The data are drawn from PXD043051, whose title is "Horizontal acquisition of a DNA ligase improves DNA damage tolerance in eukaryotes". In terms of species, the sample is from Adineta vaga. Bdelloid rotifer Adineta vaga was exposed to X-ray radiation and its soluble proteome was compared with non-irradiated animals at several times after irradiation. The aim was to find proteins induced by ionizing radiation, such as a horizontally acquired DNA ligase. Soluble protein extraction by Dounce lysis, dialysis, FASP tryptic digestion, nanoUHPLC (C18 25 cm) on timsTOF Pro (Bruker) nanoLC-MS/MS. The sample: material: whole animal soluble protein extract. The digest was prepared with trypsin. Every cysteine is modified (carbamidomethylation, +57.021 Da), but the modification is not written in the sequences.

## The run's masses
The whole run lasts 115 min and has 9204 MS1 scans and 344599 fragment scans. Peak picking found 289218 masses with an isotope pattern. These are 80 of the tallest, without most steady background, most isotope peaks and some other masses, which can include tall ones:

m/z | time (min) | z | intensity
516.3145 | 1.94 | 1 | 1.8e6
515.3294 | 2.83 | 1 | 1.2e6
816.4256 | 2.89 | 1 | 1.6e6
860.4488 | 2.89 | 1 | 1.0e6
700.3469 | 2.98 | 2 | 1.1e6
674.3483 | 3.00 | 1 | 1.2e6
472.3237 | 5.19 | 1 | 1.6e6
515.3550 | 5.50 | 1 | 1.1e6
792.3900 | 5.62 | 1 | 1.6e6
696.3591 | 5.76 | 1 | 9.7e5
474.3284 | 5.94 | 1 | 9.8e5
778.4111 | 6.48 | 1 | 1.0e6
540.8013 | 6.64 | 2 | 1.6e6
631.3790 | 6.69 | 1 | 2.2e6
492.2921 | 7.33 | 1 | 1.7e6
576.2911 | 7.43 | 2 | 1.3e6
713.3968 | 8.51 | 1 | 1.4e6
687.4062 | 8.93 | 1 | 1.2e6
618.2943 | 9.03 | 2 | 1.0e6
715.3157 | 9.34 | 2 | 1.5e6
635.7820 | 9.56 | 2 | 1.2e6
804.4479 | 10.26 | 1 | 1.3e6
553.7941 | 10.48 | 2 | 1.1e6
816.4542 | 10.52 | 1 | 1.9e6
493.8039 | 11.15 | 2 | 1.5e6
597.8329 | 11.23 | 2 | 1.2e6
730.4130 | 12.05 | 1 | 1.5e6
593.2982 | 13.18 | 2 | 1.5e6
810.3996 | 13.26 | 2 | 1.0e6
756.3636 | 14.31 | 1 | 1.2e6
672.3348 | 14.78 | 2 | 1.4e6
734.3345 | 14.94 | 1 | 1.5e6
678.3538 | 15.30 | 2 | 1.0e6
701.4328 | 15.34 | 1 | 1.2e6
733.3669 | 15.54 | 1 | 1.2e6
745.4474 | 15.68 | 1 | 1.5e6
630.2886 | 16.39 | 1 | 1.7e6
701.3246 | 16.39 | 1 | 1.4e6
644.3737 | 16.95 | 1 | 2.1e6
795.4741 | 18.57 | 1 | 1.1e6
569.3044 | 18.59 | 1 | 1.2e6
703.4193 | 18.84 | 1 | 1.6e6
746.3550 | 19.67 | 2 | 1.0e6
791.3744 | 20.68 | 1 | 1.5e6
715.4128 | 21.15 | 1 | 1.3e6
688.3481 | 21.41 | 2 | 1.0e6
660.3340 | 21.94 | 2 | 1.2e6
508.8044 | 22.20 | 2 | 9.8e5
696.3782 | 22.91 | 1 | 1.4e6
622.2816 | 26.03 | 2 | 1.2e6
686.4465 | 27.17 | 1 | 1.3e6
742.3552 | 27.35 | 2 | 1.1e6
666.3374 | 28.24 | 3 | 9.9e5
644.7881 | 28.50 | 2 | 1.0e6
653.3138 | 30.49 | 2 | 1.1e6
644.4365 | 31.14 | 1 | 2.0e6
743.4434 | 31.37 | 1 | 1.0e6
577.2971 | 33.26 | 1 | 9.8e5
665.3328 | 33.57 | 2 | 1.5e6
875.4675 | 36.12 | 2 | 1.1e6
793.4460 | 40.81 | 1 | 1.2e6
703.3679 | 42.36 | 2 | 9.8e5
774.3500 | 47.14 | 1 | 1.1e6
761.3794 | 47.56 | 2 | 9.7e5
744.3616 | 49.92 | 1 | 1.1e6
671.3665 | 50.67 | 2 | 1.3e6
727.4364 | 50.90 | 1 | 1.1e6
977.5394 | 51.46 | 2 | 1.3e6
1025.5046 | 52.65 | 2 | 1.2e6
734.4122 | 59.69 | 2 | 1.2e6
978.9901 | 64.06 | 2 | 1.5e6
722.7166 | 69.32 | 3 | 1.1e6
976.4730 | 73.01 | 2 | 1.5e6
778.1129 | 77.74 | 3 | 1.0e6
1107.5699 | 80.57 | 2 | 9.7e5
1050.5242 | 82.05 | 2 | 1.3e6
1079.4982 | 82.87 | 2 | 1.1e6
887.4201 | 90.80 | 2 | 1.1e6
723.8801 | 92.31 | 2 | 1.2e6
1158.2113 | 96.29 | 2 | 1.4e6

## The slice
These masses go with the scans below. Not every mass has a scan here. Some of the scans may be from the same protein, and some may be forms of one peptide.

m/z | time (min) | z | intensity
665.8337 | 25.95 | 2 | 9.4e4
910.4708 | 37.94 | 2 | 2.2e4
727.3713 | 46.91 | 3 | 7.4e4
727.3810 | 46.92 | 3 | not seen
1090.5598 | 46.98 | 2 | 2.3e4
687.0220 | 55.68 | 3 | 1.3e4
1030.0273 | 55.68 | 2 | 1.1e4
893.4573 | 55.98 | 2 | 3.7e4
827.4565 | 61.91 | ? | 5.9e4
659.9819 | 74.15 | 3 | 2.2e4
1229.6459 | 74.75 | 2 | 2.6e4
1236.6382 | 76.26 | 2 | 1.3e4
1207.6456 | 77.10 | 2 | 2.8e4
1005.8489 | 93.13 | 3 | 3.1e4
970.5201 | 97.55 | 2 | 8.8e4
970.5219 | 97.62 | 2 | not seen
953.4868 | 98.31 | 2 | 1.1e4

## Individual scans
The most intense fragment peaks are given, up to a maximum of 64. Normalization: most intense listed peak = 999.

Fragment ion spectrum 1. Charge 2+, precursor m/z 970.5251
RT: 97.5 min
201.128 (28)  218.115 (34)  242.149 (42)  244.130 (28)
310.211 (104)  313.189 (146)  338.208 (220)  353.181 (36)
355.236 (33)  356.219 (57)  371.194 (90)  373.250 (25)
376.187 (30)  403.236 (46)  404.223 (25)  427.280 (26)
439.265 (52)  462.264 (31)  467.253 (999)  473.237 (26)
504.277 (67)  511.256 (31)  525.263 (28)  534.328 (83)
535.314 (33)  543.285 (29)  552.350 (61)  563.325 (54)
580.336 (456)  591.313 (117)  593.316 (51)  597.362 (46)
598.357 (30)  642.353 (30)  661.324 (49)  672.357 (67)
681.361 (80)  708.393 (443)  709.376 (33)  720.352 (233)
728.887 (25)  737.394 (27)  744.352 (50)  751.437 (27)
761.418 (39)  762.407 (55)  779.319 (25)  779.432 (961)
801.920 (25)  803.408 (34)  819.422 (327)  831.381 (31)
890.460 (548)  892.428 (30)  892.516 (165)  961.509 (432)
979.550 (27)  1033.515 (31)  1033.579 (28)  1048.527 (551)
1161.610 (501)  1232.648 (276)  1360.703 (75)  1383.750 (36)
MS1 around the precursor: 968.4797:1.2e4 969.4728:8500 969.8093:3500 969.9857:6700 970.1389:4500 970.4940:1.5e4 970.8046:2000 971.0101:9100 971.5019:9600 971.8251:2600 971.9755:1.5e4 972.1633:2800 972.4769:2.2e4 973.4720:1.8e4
What each peak is:
403.236,y4
504.277,y5
591.313,y6
720.352,y7
819.422,y8
890.460,y9
961.509,y10
1048.527,y11
1161.610,y12
1232.648,y13
1360.703,y14
737.394,y15²⁺
801.920,y16²⁺
338.208,b3
467.253,b4
580.336,b5
708.393,b6
779.432,b7
892.516,b8
979.550,b9
728.887,y15-NH3²⁺
761.418,b7-H2O
762.407,b7-NH3
310.211,a3
751.437,a7
242.149,int. LQ
313.189,int. LQA
353.181,int. ELQ-H2O
356.219,int. LLE
371.194,int. ELQ
Top candidate: [Gln->pyro-Glu]-QLLELQALSAAVESTGQAK (confidence 99%)

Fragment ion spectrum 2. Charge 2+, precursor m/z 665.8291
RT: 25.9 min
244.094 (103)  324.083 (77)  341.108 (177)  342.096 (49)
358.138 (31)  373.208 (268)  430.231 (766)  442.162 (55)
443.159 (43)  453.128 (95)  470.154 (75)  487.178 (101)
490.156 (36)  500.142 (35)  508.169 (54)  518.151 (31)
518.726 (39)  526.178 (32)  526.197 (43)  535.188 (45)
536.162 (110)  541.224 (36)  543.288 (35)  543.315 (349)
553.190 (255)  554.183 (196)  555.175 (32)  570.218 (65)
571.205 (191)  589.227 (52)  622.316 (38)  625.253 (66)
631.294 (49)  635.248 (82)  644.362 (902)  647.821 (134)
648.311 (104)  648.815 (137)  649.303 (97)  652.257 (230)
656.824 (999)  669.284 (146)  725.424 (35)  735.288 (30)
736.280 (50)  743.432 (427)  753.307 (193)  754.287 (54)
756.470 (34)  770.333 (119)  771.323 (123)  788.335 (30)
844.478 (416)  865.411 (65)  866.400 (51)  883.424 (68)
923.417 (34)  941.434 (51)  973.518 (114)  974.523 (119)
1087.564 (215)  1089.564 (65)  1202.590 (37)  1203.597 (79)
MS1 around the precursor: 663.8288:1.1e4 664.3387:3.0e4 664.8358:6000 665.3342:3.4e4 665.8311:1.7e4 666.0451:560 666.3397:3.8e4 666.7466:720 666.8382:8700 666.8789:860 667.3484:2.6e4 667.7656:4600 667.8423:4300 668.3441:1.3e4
What each peak is:
373.208,y3
430.231,y4
543.315,y5
644.362,y6
743.432,y7
844.478,y8
973.518,y9
1087.564,y10
1202.590,y11
244.094,b2
358.138,b3
487.178,b4
788.335,b7
725.424,y7-H2O
341.108,b3-NH3
470.154,b4-NH3
570.218,b5-H2O
571.205,b5-NH3
669.284,b6-H2O
770.333,b7-H2O
771.323,b7-NH3
883.424,b8-H2O
656.824,precursor-H2O²⁺
974.523,y9 isotope
Top candidate: QDNETVTIGPEK (confidence 99%)

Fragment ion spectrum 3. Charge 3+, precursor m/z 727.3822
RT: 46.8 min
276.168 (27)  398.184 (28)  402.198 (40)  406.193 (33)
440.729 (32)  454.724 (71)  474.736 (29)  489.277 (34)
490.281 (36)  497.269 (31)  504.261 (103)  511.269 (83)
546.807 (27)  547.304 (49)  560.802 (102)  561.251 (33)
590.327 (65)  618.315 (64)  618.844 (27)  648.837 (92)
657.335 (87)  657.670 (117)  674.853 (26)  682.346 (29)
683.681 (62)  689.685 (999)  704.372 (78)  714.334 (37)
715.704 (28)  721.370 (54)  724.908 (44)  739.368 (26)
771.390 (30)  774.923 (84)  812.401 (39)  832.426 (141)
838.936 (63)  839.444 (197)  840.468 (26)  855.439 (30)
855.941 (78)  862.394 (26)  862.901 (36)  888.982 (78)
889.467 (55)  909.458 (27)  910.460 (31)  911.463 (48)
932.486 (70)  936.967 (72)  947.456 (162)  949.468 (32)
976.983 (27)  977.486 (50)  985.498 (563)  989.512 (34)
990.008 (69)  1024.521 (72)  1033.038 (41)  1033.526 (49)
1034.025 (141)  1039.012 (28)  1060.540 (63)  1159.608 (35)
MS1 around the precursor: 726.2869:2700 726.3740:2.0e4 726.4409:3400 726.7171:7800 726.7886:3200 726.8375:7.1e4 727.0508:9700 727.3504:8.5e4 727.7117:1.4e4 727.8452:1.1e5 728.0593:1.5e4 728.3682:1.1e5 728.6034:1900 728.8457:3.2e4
What each peak is:
276.168,y2
489.277,y4
590.327,y5
704.372,y6
832.426,y7
947.456,y8
1060.540,y9
1159.608,y10
648.837,y11²⁺
855.439,y14²⁺
936.967,y15²⁺
985.498,y16²⁺
657.335,y16³⁺
1034.025,y17²⁺
689.685,y17³⁺
771.390,b6
511.269,b8²⁺
560.802,b9²⁺
674.853,b11²⁺
976.983,y16-NH3²⁺
721.370,precursor-H2O³⁺
398.184,int. PYH
657.670,y16³⁺ isotope
977.486,y16-NH3²⁺ isotope
Top candidate: IPPYHYIHVLDQNTNVTR (confidence 99%)

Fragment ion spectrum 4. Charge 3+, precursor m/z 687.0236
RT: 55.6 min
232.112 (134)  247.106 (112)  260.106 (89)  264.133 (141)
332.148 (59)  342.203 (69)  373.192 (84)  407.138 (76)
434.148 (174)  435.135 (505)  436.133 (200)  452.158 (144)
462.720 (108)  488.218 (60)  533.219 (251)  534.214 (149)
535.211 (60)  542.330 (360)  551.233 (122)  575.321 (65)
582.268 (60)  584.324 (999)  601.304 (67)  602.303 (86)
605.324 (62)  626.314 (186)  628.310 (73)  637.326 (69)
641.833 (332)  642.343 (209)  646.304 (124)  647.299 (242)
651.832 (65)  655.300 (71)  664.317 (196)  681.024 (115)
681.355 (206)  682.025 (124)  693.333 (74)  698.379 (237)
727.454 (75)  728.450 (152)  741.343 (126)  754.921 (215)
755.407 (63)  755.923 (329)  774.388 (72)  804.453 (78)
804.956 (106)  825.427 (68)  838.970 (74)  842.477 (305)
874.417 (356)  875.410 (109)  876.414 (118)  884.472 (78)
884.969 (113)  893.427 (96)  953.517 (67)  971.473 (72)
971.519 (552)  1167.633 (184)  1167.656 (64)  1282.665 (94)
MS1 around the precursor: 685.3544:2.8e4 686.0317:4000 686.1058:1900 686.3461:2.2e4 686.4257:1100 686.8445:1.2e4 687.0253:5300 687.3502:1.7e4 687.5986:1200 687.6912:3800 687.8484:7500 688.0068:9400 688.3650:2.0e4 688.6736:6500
What each peak is:
542.330,y5
727.454,y7
842.477,y8
971.519,y9
1167.633,y11
584.324,y11²⁺
1282.665,y12
641.833,y12²⁺
698.379,y13²⁺
754.921,y14²⁺
804.453,y15²⁺
884.472,y16²⁺
452.158,b3
551.233,b4
664.317,b5
953.517,y9-H2O
575.321,y11-H2O²⁺
434.148,b3-H2O
435.135,b3-NH3
533.219,b4-H2O
646.304,b5-H2O
874.417,b7-H2O
875.410,b7-NH3
971.473,b8-H2O
264.133,a2
681.024,precursor-H2O³⁺
681.355,precursor-NH3³⁺
232.112,int. CV-CO
260.106,int. CV
342.203,int. ILD
373.192,int. CVI
626.314,int. PVEDGK
804.956,y15²⁺ isotope
876.414,b7-NH3 isotope
884.969,y16²⁺ isotope
Top candidate: QYCVILDPVEDGKPQLGK (confidence 99%)

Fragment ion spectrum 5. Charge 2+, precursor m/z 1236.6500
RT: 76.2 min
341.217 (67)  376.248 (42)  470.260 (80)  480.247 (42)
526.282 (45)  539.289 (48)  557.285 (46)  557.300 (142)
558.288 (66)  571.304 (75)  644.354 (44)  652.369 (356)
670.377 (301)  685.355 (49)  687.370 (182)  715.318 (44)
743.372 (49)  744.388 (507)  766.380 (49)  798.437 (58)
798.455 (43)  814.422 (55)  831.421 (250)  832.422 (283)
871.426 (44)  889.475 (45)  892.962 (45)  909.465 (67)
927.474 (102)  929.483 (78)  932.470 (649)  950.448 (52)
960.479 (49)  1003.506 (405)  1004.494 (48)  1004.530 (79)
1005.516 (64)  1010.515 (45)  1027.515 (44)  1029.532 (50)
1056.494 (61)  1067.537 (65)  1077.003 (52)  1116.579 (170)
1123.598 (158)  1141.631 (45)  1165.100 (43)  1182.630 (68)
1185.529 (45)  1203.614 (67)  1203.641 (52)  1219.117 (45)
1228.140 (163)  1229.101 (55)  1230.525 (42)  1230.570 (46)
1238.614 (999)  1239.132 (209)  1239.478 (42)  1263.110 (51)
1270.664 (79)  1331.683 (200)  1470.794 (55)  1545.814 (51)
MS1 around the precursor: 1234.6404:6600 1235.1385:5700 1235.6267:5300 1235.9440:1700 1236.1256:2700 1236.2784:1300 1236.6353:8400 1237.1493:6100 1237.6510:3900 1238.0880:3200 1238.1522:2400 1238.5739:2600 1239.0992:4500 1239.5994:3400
What each peak is: no ion series assigned
Top candidate: unidentified

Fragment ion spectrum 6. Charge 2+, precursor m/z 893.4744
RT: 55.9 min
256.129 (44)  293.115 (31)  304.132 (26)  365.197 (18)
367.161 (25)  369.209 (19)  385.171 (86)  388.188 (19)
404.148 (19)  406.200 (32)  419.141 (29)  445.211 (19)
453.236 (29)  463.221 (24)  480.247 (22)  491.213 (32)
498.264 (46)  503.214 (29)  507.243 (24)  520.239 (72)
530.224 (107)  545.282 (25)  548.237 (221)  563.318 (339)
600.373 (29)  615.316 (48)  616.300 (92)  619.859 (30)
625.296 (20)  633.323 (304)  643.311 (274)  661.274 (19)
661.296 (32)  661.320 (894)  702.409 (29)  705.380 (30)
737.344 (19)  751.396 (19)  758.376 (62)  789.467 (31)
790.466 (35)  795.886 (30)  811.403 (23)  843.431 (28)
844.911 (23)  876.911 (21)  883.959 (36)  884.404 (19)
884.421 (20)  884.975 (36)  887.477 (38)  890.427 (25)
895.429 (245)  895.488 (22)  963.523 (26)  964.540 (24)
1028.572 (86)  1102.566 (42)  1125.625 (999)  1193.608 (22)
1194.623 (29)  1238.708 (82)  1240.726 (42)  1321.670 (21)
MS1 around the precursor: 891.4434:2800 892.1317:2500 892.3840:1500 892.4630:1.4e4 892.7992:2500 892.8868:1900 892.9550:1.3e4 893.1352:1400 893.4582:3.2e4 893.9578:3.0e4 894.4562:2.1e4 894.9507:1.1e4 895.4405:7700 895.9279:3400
What each peak is:
702.409,y6
1028.572,y9
1125.625,y10
563.318,y10²⁺
1238.708,y11
619.859,y11²⁺
256.129,b3
385.171,b4
548.237,b5
661.320,b6
758.376,b7
367.161,b4-H2O
530.224,b5-H2O
643.311,b6-H2O
520.239,a5
633.323,a6
293.115,int. EY
388.188,int. EYI-H2O
406.200,int. EYI
491.213,int. PTEY
507.243,int. TEYI
Top candidate: GPTEYIPPTQVEVVTR (confidence 90%)

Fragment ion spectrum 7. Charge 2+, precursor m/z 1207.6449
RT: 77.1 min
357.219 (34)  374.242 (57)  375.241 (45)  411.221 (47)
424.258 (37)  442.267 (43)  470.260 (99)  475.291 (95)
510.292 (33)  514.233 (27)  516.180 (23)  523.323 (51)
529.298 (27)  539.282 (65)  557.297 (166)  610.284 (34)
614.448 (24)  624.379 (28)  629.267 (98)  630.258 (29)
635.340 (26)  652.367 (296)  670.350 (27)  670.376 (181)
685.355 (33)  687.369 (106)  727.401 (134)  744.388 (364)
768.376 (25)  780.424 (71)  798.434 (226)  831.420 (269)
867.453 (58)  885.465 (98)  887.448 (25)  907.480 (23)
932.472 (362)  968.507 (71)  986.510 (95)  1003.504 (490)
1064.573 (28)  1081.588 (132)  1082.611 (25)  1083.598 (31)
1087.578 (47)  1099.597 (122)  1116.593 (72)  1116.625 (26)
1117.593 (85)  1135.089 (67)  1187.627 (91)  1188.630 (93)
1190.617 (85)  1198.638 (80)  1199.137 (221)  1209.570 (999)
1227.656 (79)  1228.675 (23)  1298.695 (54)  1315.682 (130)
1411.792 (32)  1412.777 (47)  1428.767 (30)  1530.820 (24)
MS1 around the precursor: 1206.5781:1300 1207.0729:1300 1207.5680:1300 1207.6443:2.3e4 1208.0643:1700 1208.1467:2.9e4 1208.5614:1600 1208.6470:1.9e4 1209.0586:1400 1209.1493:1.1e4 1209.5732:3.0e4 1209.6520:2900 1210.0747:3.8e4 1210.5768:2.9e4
What each peak is:
374.242,y3
475.291,y4
687.369,y6
744.388,y7
831.420,y8
932.472,y9
1003.504,y10
1116.593,y11
1187.627,y12
1315.682,y13
1428.767,y14
470.260,b4
557.297,b5
670.376,b6
727.401,b7
798.434,b8
885.465,b9
986.510,b10
1099.597,b11
1227.656,b12
1298.695,b13
539.282,b5-H2O
652.367,b6-H2O
780.424,b8-H2O
867.453,b9-H2O
968.507,b10-H2O
1081.588,b11-H2O
442.267,a4
529.298,a5
1198.638,precursor-H2O²⁺
1199.137,precursor-NH3²⁺
1117.593,y11 isotope
1188.630,y12 isotope
Top candidate: LQVESIGASTIQAIATSGPDTQVK (confidence 99%)

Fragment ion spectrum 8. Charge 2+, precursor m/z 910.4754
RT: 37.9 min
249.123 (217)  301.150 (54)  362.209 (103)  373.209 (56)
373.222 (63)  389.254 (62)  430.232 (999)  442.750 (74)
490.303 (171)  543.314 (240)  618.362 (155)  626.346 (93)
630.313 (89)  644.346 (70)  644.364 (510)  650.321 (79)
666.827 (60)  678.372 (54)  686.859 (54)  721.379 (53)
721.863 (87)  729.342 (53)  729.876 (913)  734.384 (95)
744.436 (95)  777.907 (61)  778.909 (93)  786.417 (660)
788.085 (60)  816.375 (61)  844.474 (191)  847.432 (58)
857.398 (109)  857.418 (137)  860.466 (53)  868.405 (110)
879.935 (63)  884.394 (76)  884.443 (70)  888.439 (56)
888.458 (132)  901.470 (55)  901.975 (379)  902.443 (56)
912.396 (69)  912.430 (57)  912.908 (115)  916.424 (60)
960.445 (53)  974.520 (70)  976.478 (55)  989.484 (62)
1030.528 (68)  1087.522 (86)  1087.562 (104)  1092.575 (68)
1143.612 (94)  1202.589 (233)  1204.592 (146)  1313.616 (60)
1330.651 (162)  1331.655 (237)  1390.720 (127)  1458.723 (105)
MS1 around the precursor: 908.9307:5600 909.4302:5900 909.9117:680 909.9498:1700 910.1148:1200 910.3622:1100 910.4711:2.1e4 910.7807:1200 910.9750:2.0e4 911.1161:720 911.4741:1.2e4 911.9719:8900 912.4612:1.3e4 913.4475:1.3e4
Compared with scan 2, this peptide measures about 489.29 Da heavier. The peaks in common include scan 2's y3, y4, y5, y6, y8, y10 and y11. Moved by the same mass: that scan's b3 to 847.432 (b7 here), b4 to 976.478 (b8 here).
What each peak is:
373.209,y3
430.232,y4
543.314,y5
644.364,y6
844.474,y8
1087.562,y10
1202.589,y11
1330.651,y12
729.876,y13²⁺
786.417,y14²⁺
249.123,b2
362.209,b3
490.303,b4
618.362,b5
847.432,b7
976.478,b8
1390.720,b12
626.346,y6-H2O
1313.616,y12-NH3
777.907,y14-NH3²⁺
630.313,b11-H2O²⁺
686.859,b12-H2O²⁺
901.470,precursor-H2O²⁺
389.254,int. FIK
1331.655,y12 isotope
Top candidate: TFIKQDNETVTIGPEK (confidence 99%)

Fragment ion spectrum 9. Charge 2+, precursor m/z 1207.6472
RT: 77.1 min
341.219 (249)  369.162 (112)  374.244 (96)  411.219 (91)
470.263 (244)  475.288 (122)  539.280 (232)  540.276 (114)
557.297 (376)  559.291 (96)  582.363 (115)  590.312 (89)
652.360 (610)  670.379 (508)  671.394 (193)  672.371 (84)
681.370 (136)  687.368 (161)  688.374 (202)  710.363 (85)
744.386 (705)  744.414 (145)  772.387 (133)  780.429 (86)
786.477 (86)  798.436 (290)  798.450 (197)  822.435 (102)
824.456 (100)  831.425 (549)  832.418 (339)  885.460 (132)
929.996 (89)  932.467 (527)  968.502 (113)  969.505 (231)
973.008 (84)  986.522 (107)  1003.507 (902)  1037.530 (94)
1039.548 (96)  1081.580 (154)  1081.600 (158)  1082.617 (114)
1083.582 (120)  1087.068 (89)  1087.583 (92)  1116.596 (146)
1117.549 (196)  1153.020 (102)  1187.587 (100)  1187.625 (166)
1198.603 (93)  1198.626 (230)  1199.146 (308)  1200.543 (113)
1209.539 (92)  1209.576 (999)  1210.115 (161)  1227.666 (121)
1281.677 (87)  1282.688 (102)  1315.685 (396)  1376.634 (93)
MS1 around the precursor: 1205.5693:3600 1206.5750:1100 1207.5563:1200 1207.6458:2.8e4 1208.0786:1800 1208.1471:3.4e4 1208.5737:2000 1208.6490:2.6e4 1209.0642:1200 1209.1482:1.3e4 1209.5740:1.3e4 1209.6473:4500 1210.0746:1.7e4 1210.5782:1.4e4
Same precursor as scan 7 and at about the same time. Shared peaks include scan 7's y6, y7, y8, y9, y10, y11, y12 and y13.
What each peak is:
374.244,y3
475.288,y4
590.312,y5
687.368,y6
744.386,y7
831.425,y8
932.467,y9
1003.507,y10
1116.596,y11
1187.625,y12
1315.685,y13
973.008,y20²⁺
1037.530,y21²⁺
1087.068,y22²⁺
341.219,b3
470.263,b4
557.297,b5
670.379,b6
798.436,b8
885.460,b9
986.522,b10
1227.666,b12
539.280,b5-H2O
540.276,b5-NH3
652.360,b6-H2O
710.363,b7-NH3
780.429,b8-H2O
968.502,b10-H2O
969.505,b10-NH3
1081.580,b11-H2O
1281.677,b13-NH3
1198.626,precursor-H2O²⁺
1199.146,precursor-NH3²⁺
1282.688,b13-NH3 isotope
Top candidate: LQVESIGASTIQAIATSGPDTQVK (confidence 99%)

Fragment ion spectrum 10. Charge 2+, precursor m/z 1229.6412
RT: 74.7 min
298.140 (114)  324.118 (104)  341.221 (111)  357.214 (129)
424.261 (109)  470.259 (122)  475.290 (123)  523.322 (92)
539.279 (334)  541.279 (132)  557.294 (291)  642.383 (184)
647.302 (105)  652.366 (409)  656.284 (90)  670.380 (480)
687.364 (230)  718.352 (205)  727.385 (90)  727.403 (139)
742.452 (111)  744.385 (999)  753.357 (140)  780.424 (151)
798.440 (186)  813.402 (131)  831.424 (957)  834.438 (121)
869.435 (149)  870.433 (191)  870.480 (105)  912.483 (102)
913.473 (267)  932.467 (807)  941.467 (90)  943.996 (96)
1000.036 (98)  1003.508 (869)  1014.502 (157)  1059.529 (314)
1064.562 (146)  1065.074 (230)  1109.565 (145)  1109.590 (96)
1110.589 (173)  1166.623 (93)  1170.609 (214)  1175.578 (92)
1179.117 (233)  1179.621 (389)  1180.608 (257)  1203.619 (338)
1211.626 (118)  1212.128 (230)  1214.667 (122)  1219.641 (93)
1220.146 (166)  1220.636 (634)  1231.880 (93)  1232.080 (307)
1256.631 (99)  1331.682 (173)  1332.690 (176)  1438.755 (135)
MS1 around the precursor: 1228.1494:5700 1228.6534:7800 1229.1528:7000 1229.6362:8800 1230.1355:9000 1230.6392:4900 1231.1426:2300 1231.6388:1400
What each peak is:
475.290,y4
687.364,y6
744.385,y7
831.424,y8
932.467,y9
1003.508,y10
1203.619,y12
1331.682,y13
1059.529,y21²⁺
341.221,b3
470.259,b4
557.294,b5
670.380,b6
727.403,b7
798.440,b8
913.473,b9
1014.502,b10
357.214,y3-NH3
813.402,y8-H2O
539.279,b5-H2O
652.366,b6-H2O
780.424,b8-H2O
1109.590,b11-H2O
1110.589,b11-NH3
1438.755,b14-NH3
642.383,a6
1220.636,precursor-H2O²⁺
1332.690,y13 isotope
Top candidate: LQVESIGADTIQSIATSGPDTQVK (confidence 99%)

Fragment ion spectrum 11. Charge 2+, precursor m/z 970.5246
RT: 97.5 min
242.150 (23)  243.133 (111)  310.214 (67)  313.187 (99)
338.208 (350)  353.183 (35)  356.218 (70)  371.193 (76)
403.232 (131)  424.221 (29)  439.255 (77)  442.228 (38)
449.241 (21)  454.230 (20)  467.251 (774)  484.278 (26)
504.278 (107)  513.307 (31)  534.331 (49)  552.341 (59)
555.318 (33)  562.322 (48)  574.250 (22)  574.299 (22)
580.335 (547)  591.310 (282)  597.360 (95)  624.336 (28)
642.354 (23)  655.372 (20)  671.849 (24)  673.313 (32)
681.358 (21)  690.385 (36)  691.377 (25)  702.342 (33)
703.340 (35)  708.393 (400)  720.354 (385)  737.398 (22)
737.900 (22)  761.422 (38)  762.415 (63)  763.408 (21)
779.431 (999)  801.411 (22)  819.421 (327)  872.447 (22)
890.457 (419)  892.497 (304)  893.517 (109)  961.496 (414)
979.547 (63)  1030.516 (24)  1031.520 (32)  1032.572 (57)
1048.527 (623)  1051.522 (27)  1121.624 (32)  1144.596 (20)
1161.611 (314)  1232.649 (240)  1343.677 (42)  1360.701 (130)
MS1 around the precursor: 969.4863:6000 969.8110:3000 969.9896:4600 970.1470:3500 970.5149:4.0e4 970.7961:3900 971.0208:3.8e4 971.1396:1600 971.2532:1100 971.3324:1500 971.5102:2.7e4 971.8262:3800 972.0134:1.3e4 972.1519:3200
The same precursor as scan 1 and at about the same time. Recurring here: that scan's y8, y9, y10, y11, y12, y13, y14 and y15²⁺.
What each peak is:
403.232,y4
504.278,y5
591.310,y6
720.354,y7
819.421,y8
890.457,y9
961.496,y10
1048.527,y11
1161.611,y12
1232.649,y13
1360.701,y14
737.398,y15²⁺
338.208,b3
467.251,b4
580.335,b5
708.393,b6
779.431,b7
979.547,b9
1121.624,b11
702.342,y7-H2O
801.411,y8-H2O
872.447,y9-H2O
1030.516,y11-H2O
1343.677,y14-NH3
671.849,y14-H2O²⁺
449.241,b4-H2O
562.322,b5-H2O
690.385,b6-H2O
761.422,b7-H2O
1032.572,b10-H2O
310.214,a3
439.255,a4
552.341,a5
242.150,int. LQ
243.133,int. LE
313.187,int. LQA
353.183,int. ELQ-H2O
356.218,int. LLE
371.193,int. ELQ
442.228,int. ELQA
484.278,int. LELQ
737.900,y15²⁺ isotope
Top candidate: [Gln->pyro-Glu]-QLLELQALSAAVESTGQAK (confidence 99%)

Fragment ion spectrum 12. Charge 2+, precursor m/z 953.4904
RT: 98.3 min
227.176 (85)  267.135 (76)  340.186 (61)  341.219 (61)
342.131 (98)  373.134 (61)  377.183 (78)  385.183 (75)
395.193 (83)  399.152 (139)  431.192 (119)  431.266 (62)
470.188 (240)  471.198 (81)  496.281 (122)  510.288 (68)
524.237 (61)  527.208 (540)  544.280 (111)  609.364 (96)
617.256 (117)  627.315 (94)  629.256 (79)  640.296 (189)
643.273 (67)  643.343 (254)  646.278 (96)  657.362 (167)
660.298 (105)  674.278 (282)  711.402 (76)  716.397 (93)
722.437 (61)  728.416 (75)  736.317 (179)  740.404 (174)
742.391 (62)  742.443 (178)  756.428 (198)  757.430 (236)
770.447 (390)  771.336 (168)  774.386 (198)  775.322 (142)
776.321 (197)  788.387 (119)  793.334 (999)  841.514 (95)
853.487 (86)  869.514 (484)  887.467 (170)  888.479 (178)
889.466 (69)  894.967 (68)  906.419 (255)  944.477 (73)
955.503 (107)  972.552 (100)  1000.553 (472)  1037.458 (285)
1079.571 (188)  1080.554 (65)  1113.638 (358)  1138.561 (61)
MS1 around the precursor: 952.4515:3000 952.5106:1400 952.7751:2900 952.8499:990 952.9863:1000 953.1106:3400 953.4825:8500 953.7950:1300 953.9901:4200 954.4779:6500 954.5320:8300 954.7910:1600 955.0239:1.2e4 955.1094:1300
What each peak is:
267.135,y2
395.193,y3
524.237,y4
736.317,y6
793.334,y7
906.419,y8
1037.458,y9
227.176,b2
431.266,b4
657.362,b6
770.447,b7
869.514,b8
1000.553,b9
1113.638,b10
377.183,y3-H2O
775.322,y7-H2O
841.514,a8
944.477,precursor-H2O²⁺
340.186,int. PEL
342.131,int. PDE
373.134,int. DEQ
399.152,int. GPDE
431.192,int. FGPE
470.188,int. PDEQ
617.256,int. PDEQF
Top candidate: IIFGPELVMLGPDEQFT (confidence 70%); LIFGPELVMLGPDEQFT (confidence 30%)
The sequence fits with Ile and with Leu.

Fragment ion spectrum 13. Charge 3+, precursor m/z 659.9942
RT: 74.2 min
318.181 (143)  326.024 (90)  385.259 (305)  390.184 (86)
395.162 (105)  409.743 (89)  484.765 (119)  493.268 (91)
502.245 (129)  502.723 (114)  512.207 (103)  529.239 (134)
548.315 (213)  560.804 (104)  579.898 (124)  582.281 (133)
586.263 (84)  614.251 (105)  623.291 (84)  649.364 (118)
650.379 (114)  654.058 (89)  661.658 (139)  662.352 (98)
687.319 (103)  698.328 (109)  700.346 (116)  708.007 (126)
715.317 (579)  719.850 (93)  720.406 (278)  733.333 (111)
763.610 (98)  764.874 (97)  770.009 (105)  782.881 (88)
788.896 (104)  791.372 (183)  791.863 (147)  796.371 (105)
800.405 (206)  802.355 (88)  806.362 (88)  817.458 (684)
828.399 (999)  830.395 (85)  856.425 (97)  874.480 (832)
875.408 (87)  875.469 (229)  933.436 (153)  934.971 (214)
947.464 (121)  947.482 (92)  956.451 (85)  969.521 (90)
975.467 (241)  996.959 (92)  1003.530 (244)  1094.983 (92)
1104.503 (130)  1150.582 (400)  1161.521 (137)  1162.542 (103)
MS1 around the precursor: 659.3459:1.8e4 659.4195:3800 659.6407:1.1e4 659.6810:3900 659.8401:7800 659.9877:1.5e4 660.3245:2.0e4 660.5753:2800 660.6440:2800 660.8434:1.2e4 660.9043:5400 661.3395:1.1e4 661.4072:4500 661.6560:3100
What each peak is:
385.259,y3
548.315,y4
649.364,y5
720.406,y6
817.458,y7
874.480,y8
1003.530,y9
1150.582,y10
529.239,b5
715.317,b6
828.399,b7
975.467,b8
1104.503,b9
1161.521,b10
493.268,y9-H2O²⁺
512.207,b5-NH3
687.319,a6
800.405,a7
Top candidate: RAGDEWLFEGPATYIPR (confidence 90%)

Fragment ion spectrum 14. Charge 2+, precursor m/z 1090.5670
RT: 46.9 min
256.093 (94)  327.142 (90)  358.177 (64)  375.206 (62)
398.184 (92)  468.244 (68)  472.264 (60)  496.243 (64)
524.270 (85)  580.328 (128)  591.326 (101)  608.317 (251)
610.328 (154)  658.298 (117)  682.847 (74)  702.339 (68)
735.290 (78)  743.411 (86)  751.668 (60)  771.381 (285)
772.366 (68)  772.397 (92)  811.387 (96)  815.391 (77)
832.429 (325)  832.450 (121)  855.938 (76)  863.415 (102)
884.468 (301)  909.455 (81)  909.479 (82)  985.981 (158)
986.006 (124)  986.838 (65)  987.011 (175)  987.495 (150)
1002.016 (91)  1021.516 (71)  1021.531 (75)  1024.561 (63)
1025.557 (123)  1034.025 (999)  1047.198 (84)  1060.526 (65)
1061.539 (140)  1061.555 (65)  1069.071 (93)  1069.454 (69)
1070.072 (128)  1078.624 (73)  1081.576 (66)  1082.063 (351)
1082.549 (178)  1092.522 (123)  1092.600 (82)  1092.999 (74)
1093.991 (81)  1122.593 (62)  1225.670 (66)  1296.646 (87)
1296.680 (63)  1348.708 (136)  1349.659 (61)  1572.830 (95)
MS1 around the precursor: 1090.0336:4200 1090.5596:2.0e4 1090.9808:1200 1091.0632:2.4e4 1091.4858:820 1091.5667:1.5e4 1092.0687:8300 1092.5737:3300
The same neutral mass as scan 3, in a different charge state and at about the same time. The peaks in common include that scan's b6, y7, y9 and y17²⁺.
What each peak is:
832.429,y7
1060.526,y9
1296.680,y11
1572.830,y13
1034.025,y17²⁺
608.317,b5
771.381,b6
884.468,b7
1021.531,b8
1348.708,b11
815.391,y7-NH3
580.328,a5
1081.576,precursor-H2O²⁺
1082.063,precursor-NH3²⁺
358.177,int. PPY
398.184,int. PYH
658.298,int. PPYHY
811.387,int. PYHYIH
Top candidate: IPPYHYIHVLDQNTNVTR (confidence 90%)

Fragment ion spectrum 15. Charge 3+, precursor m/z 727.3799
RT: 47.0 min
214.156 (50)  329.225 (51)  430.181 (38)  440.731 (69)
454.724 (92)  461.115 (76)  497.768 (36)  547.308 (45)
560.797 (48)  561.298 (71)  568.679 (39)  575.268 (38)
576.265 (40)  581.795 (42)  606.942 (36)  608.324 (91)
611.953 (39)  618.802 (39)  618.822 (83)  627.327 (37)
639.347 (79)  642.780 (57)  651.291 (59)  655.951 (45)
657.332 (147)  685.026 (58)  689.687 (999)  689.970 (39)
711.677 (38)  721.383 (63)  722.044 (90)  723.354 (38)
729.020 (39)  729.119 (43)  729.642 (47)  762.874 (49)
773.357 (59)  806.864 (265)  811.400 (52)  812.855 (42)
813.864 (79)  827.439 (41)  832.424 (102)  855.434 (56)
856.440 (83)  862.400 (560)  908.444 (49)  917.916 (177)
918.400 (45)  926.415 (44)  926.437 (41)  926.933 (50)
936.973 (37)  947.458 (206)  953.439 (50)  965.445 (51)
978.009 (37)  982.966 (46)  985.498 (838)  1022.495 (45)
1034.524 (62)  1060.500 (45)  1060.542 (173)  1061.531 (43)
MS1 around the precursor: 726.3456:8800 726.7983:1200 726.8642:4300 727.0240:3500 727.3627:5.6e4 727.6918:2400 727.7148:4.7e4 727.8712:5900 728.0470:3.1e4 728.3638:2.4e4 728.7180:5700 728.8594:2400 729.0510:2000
Same neutral mass as scan 14, in a different charge state and at about the same time. Recurring here: that scan's b5, y7 and y9.
What each peak is:
832.424,y7
947.458,y8
1060.542,y9
855.434,y14²⁺
936.973,y15²⁺
985.498,y16²⁺
657.332,y16³⁺
689.687,y17³⁺
608.324,b5
560.797,b9²⁺
721.383,precursor-H2O³⁺
Top candidate: IPPYHYIHVLDQNTNVTR (confidence 85%)

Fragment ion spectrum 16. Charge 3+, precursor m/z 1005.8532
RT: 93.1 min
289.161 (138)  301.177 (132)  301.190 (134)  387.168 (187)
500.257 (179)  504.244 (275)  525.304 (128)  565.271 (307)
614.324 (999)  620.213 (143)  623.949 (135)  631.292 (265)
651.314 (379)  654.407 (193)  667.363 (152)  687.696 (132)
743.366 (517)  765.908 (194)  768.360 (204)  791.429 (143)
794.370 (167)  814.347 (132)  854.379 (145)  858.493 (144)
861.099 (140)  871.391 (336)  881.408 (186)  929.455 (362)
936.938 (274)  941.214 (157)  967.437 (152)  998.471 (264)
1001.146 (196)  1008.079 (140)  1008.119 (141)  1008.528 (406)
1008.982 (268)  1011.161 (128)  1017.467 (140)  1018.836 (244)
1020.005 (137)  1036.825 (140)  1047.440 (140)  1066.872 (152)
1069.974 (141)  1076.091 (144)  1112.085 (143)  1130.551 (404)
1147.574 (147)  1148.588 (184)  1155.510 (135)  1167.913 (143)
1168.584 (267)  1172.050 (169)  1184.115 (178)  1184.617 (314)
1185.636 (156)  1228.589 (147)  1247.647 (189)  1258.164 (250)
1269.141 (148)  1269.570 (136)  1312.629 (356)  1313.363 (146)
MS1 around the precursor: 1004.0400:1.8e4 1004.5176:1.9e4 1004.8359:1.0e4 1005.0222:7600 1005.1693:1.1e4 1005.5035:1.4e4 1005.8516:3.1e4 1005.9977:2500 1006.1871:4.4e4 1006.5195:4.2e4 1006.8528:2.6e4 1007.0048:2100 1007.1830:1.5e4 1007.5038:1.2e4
What each peak is:
614.324,y5
743.366,y6
504.244,b4
651.314,b5
1247.647,y22-H2O²⁺
Top candidate: DQFIFPQNNLVITSIDIQSVEPVDQR (confidence 60%)

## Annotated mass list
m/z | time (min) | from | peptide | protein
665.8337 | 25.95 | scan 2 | QDNETVTIGPEK | Major vault protein (A0A815NM19)
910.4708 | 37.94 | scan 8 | TFIKQDNETVTIGPEK | Major vault protein (A0A815NM19)
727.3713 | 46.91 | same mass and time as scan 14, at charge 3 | IPPYHYIHVLDQNTNVTR | Major vault protein (A0A815NM19)
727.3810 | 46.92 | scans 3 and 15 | IPPYHYIHVLDQNTNVTR | Major vault protein (A0A815NM19)
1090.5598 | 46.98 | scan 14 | IPPYHYIHVLDQNTNVTR | Major vault protein (A0A815NM19)
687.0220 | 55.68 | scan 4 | QYCVILDPVEDGKPQLGK | a variant or close relative of Major vault protein (A0A815NM19)
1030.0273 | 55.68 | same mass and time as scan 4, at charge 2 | QYCVILDPVEDGKPQLGK | a variant or close relative of Major vault protein (A0A815NM19)
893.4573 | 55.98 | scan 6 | GPTEYIPPTQVEVVTR | a variant or close relative of Major vault protein (A0A815NM19)
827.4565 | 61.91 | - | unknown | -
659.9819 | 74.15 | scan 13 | RAGDEWLFEGPATYIPR | a variant or close relative of Major vault protein (A0A815NM19)
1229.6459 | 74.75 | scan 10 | LQVESIGADTIQSIATSGPDTQVK | a variant or close relative of Major vault protein (A0A815NM19)
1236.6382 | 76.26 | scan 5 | unknown | -
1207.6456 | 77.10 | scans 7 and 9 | LQVESIGASTIQAIATSGPDTQVK | a variant or close relative of Major vault protein (A0A815NM19)
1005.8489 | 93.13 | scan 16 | DQFIFPQNNLVITSIDIQSVEPVDQR (uncertain) | a variant or close relative of Major vault protein (A0A815NM19), if the peptide is right
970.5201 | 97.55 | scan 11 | [Gln->pyro-Glu]-QLLELQALSAAVESTGQAK | a variant or close relative of Major vault protein (A0A815NM19)
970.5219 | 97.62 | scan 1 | [Gln->pyro-Glu]-QLLELQALSAAVESTGQAK | a variant or close relative of Major vault protein (A0A815NM19)
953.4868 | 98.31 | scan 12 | IIFGPELVMLGPDEQFT (I or L uncertain) | a variant or close relative of Major vault protein (A0A815NM19)

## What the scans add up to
- Scans 1, 2, 3, 4, 6, 7, 8, 9, 10, 11, 12, 13, 14 and 15: 10 peptides of Major vault protein (EDS130_LOCUS38763, A0A815NM19, Adineta ricciae) or of its close relatives. Scan 16 may belong here too.